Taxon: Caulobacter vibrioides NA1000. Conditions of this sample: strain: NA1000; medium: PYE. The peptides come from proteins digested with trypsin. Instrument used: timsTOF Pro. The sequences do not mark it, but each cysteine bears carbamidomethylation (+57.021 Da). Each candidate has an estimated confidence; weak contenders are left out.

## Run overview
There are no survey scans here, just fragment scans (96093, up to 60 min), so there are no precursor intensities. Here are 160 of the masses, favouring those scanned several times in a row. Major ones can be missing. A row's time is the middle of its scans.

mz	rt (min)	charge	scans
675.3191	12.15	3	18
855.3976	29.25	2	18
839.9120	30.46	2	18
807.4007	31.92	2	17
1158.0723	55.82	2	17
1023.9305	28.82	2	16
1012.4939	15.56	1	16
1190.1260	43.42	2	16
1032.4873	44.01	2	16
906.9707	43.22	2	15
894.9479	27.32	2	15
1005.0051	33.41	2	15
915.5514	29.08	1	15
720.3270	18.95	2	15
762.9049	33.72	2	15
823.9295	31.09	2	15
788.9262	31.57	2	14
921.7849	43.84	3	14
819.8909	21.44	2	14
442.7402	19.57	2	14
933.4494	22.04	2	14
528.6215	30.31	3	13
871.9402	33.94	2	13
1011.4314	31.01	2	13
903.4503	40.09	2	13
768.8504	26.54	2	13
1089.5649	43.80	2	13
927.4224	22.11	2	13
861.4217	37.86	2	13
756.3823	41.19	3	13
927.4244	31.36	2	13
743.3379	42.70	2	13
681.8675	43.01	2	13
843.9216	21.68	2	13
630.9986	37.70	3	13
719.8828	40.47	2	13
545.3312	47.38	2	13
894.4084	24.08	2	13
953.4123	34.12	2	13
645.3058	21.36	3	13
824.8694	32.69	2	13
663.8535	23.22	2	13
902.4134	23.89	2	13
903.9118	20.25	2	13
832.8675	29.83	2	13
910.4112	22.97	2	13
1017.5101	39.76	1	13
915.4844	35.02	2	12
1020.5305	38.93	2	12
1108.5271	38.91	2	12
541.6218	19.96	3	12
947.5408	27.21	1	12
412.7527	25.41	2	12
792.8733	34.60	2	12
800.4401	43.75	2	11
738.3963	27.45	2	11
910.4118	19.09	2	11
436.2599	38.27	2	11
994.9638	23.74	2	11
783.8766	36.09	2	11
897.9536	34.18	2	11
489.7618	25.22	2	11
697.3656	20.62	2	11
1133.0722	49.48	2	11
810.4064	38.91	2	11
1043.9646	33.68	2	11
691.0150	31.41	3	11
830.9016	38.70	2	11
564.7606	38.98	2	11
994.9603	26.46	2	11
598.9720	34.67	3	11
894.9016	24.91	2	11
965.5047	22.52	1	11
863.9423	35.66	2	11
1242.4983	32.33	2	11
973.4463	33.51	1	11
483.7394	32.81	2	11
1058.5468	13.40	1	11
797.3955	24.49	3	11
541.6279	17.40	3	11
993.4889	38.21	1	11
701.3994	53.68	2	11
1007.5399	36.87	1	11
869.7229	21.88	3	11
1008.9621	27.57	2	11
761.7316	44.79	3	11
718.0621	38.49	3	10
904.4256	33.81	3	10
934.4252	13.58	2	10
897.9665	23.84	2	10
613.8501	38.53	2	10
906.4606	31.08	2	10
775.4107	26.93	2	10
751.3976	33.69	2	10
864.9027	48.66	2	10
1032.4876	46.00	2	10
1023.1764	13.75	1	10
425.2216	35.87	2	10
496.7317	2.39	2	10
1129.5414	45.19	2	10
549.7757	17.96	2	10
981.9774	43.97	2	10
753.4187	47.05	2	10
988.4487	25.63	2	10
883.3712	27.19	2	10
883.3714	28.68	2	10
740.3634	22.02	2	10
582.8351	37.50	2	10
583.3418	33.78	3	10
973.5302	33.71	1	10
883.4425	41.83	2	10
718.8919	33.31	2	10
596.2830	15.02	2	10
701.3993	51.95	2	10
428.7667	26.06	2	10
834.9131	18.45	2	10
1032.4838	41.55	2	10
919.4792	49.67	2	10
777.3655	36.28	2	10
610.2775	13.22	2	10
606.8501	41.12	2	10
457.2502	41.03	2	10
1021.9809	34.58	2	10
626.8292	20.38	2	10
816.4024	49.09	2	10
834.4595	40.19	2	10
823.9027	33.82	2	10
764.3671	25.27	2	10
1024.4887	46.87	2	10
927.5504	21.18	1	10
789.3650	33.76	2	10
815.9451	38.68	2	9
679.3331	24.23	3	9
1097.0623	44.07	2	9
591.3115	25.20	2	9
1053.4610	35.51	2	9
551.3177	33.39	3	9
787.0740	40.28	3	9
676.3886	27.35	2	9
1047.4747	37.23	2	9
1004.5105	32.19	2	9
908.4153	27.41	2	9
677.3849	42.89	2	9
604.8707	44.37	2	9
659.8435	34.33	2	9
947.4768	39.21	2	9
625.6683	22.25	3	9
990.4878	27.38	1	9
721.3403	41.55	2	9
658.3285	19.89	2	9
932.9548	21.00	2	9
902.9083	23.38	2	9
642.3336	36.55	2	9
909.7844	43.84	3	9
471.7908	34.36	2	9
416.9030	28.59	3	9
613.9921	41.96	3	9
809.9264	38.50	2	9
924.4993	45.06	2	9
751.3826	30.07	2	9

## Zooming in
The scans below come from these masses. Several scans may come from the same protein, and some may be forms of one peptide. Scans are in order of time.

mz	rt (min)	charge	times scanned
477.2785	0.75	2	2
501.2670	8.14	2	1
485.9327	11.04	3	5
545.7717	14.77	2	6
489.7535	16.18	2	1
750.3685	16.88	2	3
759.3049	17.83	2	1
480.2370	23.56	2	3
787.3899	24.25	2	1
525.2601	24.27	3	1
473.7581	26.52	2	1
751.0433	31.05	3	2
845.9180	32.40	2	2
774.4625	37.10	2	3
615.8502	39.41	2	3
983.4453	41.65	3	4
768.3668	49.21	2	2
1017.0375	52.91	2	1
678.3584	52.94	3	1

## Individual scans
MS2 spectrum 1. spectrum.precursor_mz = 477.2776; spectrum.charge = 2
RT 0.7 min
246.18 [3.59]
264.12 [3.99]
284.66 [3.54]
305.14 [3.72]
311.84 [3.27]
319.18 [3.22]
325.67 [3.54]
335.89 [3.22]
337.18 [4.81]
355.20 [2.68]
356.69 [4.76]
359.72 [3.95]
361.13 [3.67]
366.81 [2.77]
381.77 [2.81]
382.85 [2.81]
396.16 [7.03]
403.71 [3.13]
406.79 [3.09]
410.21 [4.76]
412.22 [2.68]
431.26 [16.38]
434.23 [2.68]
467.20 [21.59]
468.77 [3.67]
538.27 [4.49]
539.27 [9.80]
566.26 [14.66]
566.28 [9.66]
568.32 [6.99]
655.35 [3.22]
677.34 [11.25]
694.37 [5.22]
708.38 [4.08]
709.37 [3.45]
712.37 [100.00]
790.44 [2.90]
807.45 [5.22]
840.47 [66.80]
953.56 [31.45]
What each peak is:
246.18 y2
431.26 y4
568.32 y5
284.66 y5^2+
655.35 y6
712.37 y7
356.69 y7^2+
840.47 y8
319.18 b6^2+
708.38 b7
807.45 b8
694.37 y7-H2O
412.22 y8-NH3^2+
468.77 precursor-NH3^2+
953.56 precursor
396.16 internal GSHN
Candidate peptides:
#1 IKGSHNAVK [almost certain]

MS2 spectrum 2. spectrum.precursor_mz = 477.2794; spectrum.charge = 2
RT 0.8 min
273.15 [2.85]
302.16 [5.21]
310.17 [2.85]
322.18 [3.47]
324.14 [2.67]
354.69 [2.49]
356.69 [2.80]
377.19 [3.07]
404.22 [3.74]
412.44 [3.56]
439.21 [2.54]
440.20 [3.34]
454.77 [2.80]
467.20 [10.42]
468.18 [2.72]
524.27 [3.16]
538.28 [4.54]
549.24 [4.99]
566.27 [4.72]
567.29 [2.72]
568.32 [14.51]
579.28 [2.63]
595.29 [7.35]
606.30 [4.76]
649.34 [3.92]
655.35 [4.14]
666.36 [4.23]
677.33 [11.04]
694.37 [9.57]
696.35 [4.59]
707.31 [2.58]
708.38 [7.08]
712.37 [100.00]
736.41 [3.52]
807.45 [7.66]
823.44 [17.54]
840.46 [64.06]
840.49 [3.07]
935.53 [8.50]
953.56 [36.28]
The same precursor as scan 1 and at about the same time. Shared peaks include scan 1's b7, b8, y5, y6, y7, y7^2+ and y8.
What each peak is:
568.32 y5
655.35 y6
712.37 y7
356.69 y7^2+
840.46 y8
708.38 b7
354.69 b7^2+
807.45 b8
404.22 b8^2+
694.37 y7-H2O
823.44 y8-NH3
310.17 b6-H2O^2+
273.15 internal KGS
Candidate peptides:
#1 IKGSHNAVK [almost certain]

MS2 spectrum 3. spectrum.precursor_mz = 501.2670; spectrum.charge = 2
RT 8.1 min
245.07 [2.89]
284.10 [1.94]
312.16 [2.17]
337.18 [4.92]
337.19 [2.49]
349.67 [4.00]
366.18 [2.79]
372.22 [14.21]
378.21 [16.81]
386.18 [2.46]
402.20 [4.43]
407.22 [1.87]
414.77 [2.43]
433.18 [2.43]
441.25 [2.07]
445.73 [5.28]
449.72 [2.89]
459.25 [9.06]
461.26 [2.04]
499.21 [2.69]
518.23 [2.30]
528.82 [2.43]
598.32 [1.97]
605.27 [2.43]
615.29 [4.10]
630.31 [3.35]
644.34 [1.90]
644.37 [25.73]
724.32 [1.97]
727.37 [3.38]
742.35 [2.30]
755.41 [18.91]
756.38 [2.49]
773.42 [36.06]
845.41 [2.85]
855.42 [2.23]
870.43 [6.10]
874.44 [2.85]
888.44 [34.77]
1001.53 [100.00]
What each peak is:
372.22 y3
459.25 y4
644.37 y6
773.42 y7
888.44 y8
630.31 b6
727.37 b7
855.42 b8
441.25 y4-H2O
755.41 y7-H2O
756.38 y7-NH3
378.21 y7-H2O^2+
870.43 y8-H2O
1001.53 precursor
Candidate peptides:
#1 LDEGKSPQK [almost certain]

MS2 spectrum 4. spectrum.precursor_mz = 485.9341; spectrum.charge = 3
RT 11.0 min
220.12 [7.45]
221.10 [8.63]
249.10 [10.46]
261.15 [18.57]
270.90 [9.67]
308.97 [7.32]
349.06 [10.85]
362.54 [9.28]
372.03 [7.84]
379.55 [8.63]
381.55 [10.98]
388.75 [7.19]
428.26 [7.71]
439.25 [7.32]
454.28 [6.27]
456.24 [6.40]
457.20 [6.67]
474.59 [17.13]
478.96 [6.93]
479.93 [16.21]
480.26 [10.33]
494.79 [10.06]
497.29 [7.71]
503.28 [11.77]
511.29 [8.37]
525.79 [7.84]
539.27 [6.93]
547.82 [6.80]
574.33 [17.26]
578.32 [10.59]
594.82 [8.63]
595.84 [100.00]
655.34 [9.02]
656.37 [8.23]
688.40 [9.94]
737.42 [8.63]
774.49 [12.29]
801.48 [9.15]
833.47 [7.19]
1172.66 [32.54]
What each peak is:
261.15 y3
503.28 y5
595.84 y11^2+
655.34 b12^2+
1172.66 y11-H2O
249.10 b2-NH3
479.93 precursor-H2O^3+
480.26 precursor-NH3^3+
454.28 internal PTVR
Candidate peptides:
#1 QHPTVRPHLEGGK [highly likely]

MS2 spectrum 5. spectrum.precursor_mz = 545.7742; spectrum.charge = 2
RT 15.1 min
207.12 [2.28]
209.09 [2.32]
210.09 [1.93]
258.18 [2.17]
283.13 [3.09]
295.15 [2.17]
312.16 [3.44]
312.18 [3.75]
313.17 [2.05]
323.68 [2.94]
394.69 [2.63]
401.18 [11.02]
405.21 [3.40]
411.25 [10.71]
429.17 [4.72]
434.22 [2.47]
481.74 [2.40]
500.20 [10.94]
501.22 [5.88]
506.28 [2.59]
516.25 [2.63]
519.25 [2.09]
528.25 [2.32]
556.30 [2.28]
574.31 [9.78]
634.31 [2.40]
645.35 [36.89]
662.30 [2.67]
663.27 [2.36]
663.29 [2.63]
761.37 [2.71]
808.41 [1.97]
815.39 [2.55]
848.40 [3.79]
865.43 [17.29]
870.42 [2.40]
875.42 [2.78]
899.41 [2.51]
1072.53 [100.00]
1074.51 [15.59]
What each peak is:
312.18 y2
411.25 y3
574.31 y4
645.35 y5
808.41 y6
865.43 y7
481.74 y8^2+
283.13 b3
295.15 y2-NH3
556.30 y4-H2O
848.40 y7-NH3
209.09 b2-NH3
429.17 b4-NH3
662.30 b6-H2O
663.27 b6-NH3
761.37 b7-H2O
899.41 b8-NH3
Candidate peptides:
#1 QPGYAYVHR [almost certain]

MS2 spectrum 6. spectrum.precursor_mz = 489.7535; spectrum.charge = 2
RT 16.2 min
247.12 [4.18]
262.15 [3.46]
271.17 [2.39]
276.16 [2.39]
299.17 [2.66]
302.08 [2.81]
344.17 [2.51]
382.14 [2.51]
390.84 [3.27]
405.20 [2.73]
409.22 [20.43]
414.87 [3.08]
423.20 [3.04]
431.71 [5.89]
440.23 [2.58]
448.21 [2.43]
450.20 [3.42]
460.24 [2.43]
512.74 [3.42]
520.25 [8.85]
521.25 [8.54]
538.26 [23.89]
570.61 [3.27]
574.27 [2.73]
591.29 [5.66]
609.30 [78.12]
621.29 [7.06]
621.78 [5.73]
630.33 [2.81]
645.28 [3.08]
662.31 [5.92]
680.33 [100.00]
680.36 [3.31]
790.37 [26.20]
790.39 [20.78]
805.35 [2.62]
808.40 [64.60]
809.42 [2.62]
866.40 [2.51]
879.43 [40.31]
What each peak is:
262.15 y2
409.22 y3
538.26 y4
609.30 y5
680.33 y6
808.40 y7
879.43 y8
299.17 b3
520.25 y4-H2O
591.29 y5-H2O
790.39 y7-H2O
431.71 y8-NH3^2+
Candidate peptides:
#1 VAQAAEFSR [almost certain]

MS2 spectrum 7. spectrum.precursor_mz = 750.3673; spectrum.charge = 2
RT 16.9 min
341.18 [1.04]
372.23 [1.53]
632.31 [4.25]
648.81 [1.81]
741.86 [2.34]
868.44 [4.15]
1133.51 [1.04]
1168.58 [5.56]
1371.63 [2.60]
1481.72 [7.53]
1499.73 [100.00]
What each peak is:
868.44 y8
1371.63 y12
341.18 b3
632.31 b5
648.81 b11^2+
741.86 precursor-NH3^2+
1499.73 precursor
Candidate peptides:
#1 KPDYQPGMELHGK [highly likely]

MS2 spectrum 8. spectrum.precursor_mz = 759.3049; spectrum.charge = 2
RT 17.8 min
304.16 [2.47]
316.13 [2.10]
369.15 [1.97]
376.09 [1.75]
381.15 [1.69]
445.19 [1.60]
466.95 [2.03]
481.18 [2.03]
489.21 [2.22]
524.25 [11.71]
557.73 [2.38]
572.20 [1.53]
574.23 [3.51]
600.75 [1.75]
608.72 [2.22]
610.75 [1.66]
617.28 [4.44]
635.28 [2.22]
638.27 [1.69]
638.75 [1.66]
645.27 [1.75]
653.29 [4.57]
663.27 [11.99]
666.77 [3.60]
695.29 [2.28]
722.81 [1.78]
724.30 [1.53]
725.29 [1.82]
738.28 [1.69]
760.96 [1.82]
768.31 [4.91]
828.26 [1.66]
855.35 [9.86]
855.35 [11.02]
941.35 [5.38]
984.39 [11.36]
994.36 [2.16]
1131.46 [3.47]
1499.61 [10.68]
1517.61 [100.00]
What each peak is:
304.16 y2
524.25 y4
653.29 y5
768.31 y6
855.35 y7
984.39 y8
1131.46 y9
638.27 y11^2+
666.77 y12^2+
695.29 y13^2+
663.27 b8
994.36 b11
635.28 y5-H2O
600.75 y10-H2O^2+
369.15 b6-H2O
645.27 b8-H2O
1517.61 precursor
Candidate peptides:
#1 AGGGGSFESDEGYER [highly likely]

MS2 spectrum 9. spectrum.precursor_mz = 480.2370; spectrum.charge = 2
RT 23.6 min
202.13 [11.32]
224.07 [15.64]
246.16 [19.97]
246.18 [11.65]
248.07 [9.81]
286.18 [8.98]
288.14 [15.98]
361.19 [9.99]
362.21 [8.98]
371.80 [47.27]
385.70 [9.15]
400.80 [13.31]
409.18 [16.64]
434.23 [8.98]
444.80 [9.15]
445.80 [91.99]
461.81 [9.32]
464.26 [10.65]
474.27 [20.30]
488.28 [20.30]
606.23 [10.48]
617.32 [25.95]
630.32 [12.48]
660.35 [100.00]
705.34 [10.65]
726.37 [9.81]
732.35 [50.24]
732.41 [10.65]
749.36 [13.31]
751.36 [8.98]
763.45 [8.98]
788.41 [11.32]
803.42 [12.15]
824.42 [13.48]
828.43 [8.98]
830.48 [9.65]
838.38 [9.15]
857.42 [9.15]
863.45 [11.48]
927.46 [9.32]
What each peak is:
246.16 y2
361.19 y3
474.27 y4
660.35 y5
788.41 y6
385.70 y6-H2O^2+
Candidate peptides:
#1 NGQWLDAR [almost certain]

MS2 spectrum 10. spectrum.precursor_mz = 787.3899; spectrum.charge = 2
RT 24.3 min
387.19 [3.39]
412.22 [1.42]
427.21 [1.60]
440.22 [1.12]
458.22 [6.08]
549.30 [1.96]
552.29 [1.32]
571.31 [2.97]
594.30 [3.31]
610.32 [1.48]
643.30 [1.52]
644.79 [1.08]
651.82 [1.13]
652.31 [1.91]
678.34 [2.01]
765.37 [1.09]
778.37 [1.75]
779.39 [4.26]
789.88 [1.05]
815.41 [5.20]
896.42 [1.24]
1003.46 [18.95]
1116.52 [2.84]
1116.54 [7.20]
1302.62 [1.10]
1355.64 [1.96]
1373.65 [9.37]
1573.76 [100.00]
What each peak is:
549.30 y5
678.34 y6
815.41 y7
1003.46 y9
1116.54 y10
594.30 y11^2+
1302.62 y12
651.82 y12^2+
1373.65 y13
387.19 b4
458.22 b5
571.31 b6
896.42 b9
643.30 y12-NH3^2+
1355.64 y13-H2O
440.22 b5-H2O
610.32 b7-H2O
778.37 precursor-H2O^2+
1573.76 precursor
Candidate peptides:
#1 TVADAIGMHESTVSR [almost certain]

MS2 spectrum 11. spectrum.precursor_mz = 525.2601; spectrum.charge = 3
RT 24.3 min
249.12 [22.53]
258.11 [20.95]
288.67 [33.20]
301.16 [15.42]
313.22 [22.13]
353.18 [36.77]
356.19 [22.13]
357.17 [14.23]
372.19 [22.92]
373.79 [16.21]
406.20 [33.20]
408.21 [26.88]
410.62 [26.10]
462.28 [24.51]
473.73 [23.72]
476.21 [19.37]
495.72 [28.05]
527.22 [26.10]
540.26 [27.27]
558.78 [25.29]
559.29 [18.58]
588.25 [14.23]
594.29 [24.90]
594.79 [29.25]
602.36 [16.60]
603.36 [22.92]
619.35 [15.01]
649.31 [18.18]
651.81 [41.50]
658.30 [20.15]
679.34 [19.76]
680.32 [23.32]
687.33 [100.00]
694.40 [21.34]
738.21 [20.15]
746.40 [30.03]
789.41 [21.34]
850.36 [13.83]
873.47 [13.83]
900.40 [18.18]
What each peak is:
462.28 y4
408.21 y7^2+
473.73 y8^2+
558.78 y10^2+
594.29 y11^2+
651.81 y12^2+
687.33 y13^2+
258.11 internal ADA
594.79 y11^2+ 13C
Candidate peptides:
#1 TVADAIGMHESTVSR [almost certain]

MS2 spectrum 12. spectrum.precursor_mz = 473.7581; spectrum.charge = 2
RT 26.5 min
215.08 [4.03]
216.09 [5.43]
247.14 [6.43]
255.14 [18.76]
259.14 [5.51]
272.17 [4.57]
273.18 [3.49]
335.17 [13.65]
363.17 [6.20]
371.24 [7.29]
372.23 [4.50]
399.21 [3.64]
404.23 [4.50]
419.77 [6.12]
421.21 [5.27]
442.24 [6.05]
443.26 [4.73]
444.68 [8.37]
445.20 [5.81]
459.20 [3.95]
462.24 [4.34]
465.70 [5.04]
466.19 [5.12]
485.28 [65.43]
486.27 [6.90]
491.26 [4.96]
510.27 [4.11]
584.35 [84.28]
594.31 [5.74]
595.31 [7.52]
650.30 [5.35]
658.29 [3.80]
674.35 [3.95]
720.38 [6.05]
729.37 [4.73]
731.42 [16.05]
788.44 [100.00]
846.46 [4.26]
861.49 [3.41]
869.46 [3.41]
What each peak is:
272.17 y2
371.24 y3
485.28 y4
584.35 y5
731.42 y6
788.44 y7
216.09 b3
363.17 b4
462.24 b5
255.14 y2-NH3
335.17 a4
247.14 internal FV
Candidate peptides:
#1 SAGFVNVPR [almost certain]

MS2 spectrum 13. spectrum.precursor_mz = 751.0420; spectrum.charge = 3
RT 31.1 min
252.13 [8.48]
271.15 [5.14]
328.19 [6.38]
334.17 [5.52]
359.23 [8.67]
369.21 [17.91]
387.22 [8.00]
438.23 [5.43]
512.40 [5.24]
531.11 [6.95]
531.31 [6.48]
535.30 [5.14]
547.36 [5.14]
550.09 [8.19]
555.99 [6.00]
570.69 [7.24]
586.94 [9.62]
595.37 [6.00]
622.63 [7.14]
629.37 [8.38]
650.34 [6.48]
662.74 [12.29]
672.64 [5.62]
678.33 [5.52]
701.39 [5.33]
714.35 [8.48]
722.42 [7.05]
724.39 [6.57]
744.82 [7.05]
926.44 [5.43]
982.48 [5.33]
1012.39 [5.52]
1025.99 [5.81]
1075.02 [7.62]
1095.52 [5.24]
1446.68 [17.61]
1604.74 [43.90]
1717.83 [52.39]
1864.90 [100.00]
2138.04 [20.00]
What each peak is:
1446.68 y12
1604.74 y14
1717.83 y15
1864.90 y16
1025.99 y18^2+
2138.04 y19
387.22 b4
982.48 b18^2+
369.21 b4-H2O
629.37 b6-H2O
Candidate peptides:
#1 LSSVFLSATNHEEDQPAHLR [highly likely]

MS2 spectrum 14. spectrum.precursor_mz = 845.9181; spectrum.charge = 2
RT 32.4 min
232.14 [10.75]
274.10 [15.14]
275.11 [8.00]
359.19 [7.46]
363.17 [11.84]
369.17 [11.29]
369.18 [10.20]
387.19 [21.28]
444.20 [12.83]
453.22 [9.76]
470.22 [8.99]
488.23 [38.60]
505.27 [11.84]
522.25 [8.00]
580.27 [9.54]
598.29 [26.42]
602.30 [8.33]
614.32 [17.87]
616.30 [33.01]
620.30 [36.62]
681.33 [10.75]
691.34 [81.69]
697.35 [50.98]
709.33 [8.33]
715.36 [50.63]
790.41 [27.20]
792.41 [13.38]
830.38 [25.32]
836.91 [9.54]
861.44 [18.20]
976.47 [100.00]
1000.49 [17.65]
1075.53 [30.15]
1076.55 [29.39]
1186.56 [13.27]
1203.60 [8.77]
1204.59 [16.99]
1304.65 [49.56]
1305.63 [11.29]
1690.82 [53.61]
What each peak is:
505.27 y5
620.30 y6
691.34 y7
790.41 y8
861.44 y9
976.47 y10
1075.53 y11
1203.60 y12
602.30 y12^2+
1304.65 y13
274.10 b3
387.19 b4
488.23 b5
616.30 b6
715.36 b7
830.38 b8
1000.49 b10
1186.56 b12
369.18 b4-H2O
470.22 b5-H2O
598.29 b6-H2O
697.35 b7-H2O
359.19 a4
836.91 precursor-H2O^2+
1690.82 precursor
Candidate peptides:
#1 DASLTQVDAVADTTAGR [almost certain]

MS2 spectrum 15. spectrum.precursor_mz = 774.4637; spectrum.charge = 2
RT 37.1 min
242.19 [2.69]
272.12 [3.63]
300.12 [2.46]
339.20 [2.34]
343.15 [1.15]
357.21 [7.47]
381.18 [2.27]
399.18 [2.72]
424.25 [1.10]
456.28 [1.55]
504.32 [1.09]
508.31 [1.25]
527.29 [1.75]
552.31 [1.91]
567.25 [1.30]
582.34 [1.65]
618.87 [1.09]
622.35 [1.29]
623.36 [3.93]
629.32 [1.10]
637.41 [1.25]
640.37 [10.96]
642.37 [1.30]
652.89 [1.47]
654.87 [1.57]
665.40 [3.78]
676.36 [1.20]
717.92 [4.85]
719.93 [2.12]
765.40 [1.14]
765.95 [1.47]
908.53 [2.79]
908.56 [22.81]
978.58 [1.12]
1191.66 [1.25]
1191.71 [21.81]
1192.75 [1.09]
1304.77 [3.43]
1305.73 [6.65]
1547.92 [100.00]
What each peak is:
908.56 y8
504.32 y9^2+
1191.71 y11
717.92 y13^2+
242.19 b2
357.21 b3
640.37 b6
978.58 b9
1191.66 b11
1304.77 b12
652.89 b12^2+
339.20 b3-H2O
622.35 b6-H2O
765.95 precursor-NH3^2+
1547.92 precursor
300.12 internal DPS
552.31 internal PIQVN
665.40 internal PIQVNL
Candidate peptides:
#1 LKDPSVPIQVNLPK [almost certain]

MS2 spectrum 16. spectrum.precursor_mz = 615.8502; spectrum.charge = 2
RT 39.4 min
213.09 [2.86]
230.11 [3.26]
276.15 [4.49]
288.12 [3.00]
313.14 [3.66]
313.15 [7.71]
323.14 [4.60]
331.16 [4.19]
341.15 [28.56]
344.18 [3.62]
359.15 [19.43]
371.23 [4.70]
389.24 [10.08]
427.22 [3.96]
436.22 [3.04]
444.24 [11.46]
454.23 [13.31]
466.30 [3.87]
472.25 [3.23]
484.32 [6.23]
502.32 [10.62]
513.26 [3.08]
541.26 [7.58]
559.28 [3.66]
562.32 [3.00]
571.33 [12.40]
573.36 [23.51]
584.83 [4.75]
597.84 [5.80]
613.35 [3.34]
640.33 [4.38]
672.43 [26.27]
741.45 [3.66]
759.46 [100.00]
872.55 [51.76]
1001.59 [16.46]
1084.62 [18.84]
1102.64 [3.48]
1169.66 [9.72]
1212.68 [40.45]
What each peak is:
276.15 y2
389.24 y3
502.32 y4
573.36 y5
672.43 y6
759.46 y7
872.55 y8
1001.59 y9
1102.64 y10
230.11 b3
359.15 b4
472.25 b5
559.28 b6
371.23 y3-H2O
484.32 y4-H2O
741.45 y7-H2O
1084.62 y10-H2O
571.33 y11-H2O^2+
341.15 b4-H2O
454.23 b5-H2O
541.26 b6-H2O
640.33 b7-H2O
331.16 a4
288.12 internal GTE
Candidate peptides:
#1 AGTEISVALLEK [almost certain]

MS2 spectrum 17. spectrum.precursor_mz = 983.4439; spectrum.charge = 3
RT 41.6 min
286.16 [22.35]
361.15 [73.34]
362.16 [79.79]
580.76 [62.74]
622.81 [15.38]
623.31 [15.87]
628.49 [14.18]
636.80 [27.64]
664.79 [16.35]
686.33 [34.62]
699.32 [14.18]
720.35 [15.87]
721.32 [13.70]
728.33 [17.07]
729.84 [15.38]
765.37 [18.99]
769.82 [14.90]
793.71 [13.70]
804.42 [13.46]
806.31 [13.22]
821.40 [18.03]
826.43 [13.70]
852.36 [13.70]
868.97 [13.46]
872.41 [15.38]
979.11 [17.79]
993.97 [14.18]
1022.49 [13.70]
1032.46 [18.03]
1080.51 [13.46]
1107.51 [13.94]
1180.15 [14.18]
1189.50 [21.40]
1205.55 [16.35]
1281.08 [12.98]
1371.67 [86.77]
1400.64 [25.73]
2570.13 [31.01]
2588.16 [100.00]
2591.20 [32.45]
What each peak is:
361.15 y3
1189.50 y12
636.80 b11^2+
1371.67 b12
686.33 b12^2+
1107.51 b21^2+
2588.16 b24
821.40 b14-NH3^2+
2570.13 b24-H2O
Candidate peptides:
#1 TCDIKDPSQNIVWTTPEGGGGPNYPNM [about even]

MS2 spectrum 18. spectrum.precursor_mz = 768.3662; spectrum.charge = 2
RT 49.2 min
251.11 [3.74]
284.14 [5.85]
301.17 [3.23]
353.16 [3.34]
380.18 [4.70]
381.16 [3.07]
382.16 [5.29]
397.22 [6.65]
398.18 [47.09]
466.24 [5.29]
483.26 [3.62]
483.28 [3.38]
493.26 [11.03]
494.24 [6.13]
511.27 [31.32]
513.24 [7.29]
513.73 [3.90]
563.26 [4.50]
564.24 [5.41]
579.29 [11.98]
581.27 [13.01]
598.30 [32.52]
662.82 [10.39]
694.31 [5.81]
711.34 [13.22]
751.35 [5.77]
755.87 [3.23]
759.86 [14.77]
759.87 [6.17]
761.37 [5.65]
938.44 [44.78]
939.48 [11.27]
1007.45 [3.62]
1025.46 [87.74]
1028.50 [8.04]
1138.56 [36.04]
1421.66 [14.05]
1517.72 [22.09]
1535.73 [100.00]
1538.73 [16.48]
What each peak is:
579.29 y4
694.31 y5
938.44 y7
1025.46 y8
513.24 y8^2+
1138.56 y9
662.82 y10^2+
1421.66 y11
711.34 y11^2+
398.18 b3
511.27 b4
598.30 b5
1007.45 y8-H2O
380.18 b3-H2O
381.16 b3-NH3
493.26 b4-H2O
494.24 b4-NH3
581.27 b5-NH3
759.86 precursor-NH3^2+
1535.73 precursor
284.14 internal PW
397.22 internal PWL
Candidate peptides:
#1 NPWLSPFDEFQR [almost certain]

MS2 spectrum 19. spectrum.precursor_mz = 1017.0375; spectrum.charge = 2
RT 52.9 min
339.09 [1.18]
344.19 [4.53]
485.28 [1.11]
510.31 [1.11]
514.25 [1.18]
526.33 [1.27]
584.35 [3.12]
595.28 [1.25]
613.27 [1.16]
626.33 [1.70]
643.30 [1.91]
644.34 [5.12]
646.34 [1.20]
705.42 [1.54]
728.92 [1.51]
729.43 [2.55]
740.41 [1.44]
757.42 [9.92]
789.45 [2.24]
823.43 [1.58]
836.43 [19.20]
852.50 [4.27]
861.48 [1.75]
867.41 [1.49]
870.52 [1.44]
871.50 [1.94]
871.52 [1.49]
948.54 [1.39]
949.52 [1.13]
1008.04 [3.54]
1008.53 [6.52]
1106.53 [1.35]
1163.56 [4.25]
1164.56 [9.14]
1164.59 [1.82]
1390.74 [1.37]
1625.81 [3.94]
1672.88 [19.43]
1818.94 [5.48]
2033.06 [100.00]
What each peak is:
485.28 y4
584.35 y5
1106.53 y10
1163.56 y11
836.43 y17^2+
1818.94 y18
644.34 b7
757.42 b8
870.52 b9
344.19 b3-H2O
626.33 b7-H2O
852.50 b9-H2O
729.43 a8
1008.04 precursor-H2O^2+
1008.53 precursor-NH3^2+
2033.06 precursor
871.52 b9 13C
Candidate peptides:
#1 LTFPGGALIGCSAGFVNVPR [highly likely]

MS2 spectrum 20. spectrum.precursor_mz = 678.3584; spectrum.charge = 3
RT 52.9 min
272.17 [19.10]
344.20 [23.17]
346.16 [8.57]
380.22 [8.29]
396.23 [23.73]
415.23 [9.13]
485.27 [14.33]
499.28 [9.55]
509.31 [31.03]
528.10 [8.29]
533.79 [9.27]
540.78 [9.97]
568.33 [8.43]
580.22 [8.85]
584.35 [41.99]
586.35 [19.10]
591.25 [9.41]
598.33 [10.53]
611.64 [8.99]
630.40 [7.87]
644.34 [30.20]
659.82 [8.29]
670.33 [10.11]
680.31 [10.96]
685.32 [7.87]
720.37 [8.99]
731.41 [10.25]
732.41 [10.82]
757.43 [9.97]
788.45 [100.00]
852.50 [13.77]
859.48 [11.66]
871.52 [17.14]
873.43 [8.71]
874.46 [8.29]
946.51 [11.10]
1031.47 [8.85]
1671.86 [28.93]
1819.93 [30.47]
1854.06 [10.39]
The same neutral mass as scan 19, at another charge and at about the same time. Shared peaks include that scan's b7, b8 and y5.
What each peak is:
272.17 y2
584.35 y5
731.41 y6
788.45 y7
859.48 y8
946.51 y9
1671.86 y17
644.34 b7
757.43 b8
344.20 b3-H2O
852.50 b9-H2O
509.31 internal PGGALI
Candidate peptides:
#1 LTFPGGALIGCSAGFVNVPR [highly likely]

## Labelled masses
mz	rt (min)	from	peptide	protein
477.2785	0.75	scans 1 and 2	IKGSHNAVK	fzeA
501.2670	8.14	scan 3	LDEGKSPQK	fzeA
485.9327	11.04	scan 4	QHPTVRPHLEGGK	fzeA
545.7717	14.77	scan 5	QPGYAYVHR	Bleomycin resistance protein (A0A0H3CC16)
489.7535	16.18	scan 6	VAQAAEFSR	Endoglucanase H (A0A0H3C9N9)
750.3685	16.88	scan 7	KPDYQPGMELHGK	fzeA
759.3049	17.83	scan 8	AGGGGSFESDEGYER	rpoN
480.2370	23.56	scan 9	NGQWLDAR	Endoglucanase H (A0A0H3C9N9)
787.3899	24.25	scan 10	TVADAIGMHESTVSR	rpoN
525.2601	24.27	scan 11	TVADAIGMHESTVSR	rpoN
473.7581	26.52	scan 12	SAGFVNVPR	fzeA
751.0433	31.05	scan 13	LSSVFLSATNHEEDQPAHLR	fzeA
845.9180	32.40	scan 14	DASLTQVDAVADTTAGR	rpoN
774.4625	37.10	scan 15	LKDPSVPIQVNLPK	fzeA
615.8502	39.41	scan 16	AGTEISVALLEK	fzeA
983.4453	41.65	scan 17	TCDIKDPSQNIVWTTPEGGGGPNYPNM (uncertain)	fzeA, if the peptide is right
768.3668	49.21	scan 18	NPWLSPFDEFQR	fzeA
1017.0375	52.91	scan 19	LTFPGGALIGCSAGFVNVPR	fzeA
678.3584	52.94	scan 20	LTFPGGALIGCSAGFVNVPR	fzeA

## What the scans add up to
- Scans 1, 2, 3, 4, 7, 12, 13, 15, 16, 18, 19 and 20: 10 peptides of Electron transfer flavoprotein-ubiquinone oxidoreductase (fzeA, A0A0H3C7Z9). These scans cover residues 37-48, 172-184, 206-214, 273-284, 287-299, 319-347 and 460-493 of its 558 residues. Scan 17 may belong here too.
- Scans 6 and 9: 2 peptides of Endoglucanase H (CCNA_02137, A0A0H3C9N9). These scans cover residues 41-49 and 501-508 of its 958 residues.
- Scans 8, 10, 11 and 14: 3 peptides of RNA polymerase sigma-54 factor (rpoN, Q03408). These scans cover residues 67-83, 117-131 and 383-397 of its 497 residues.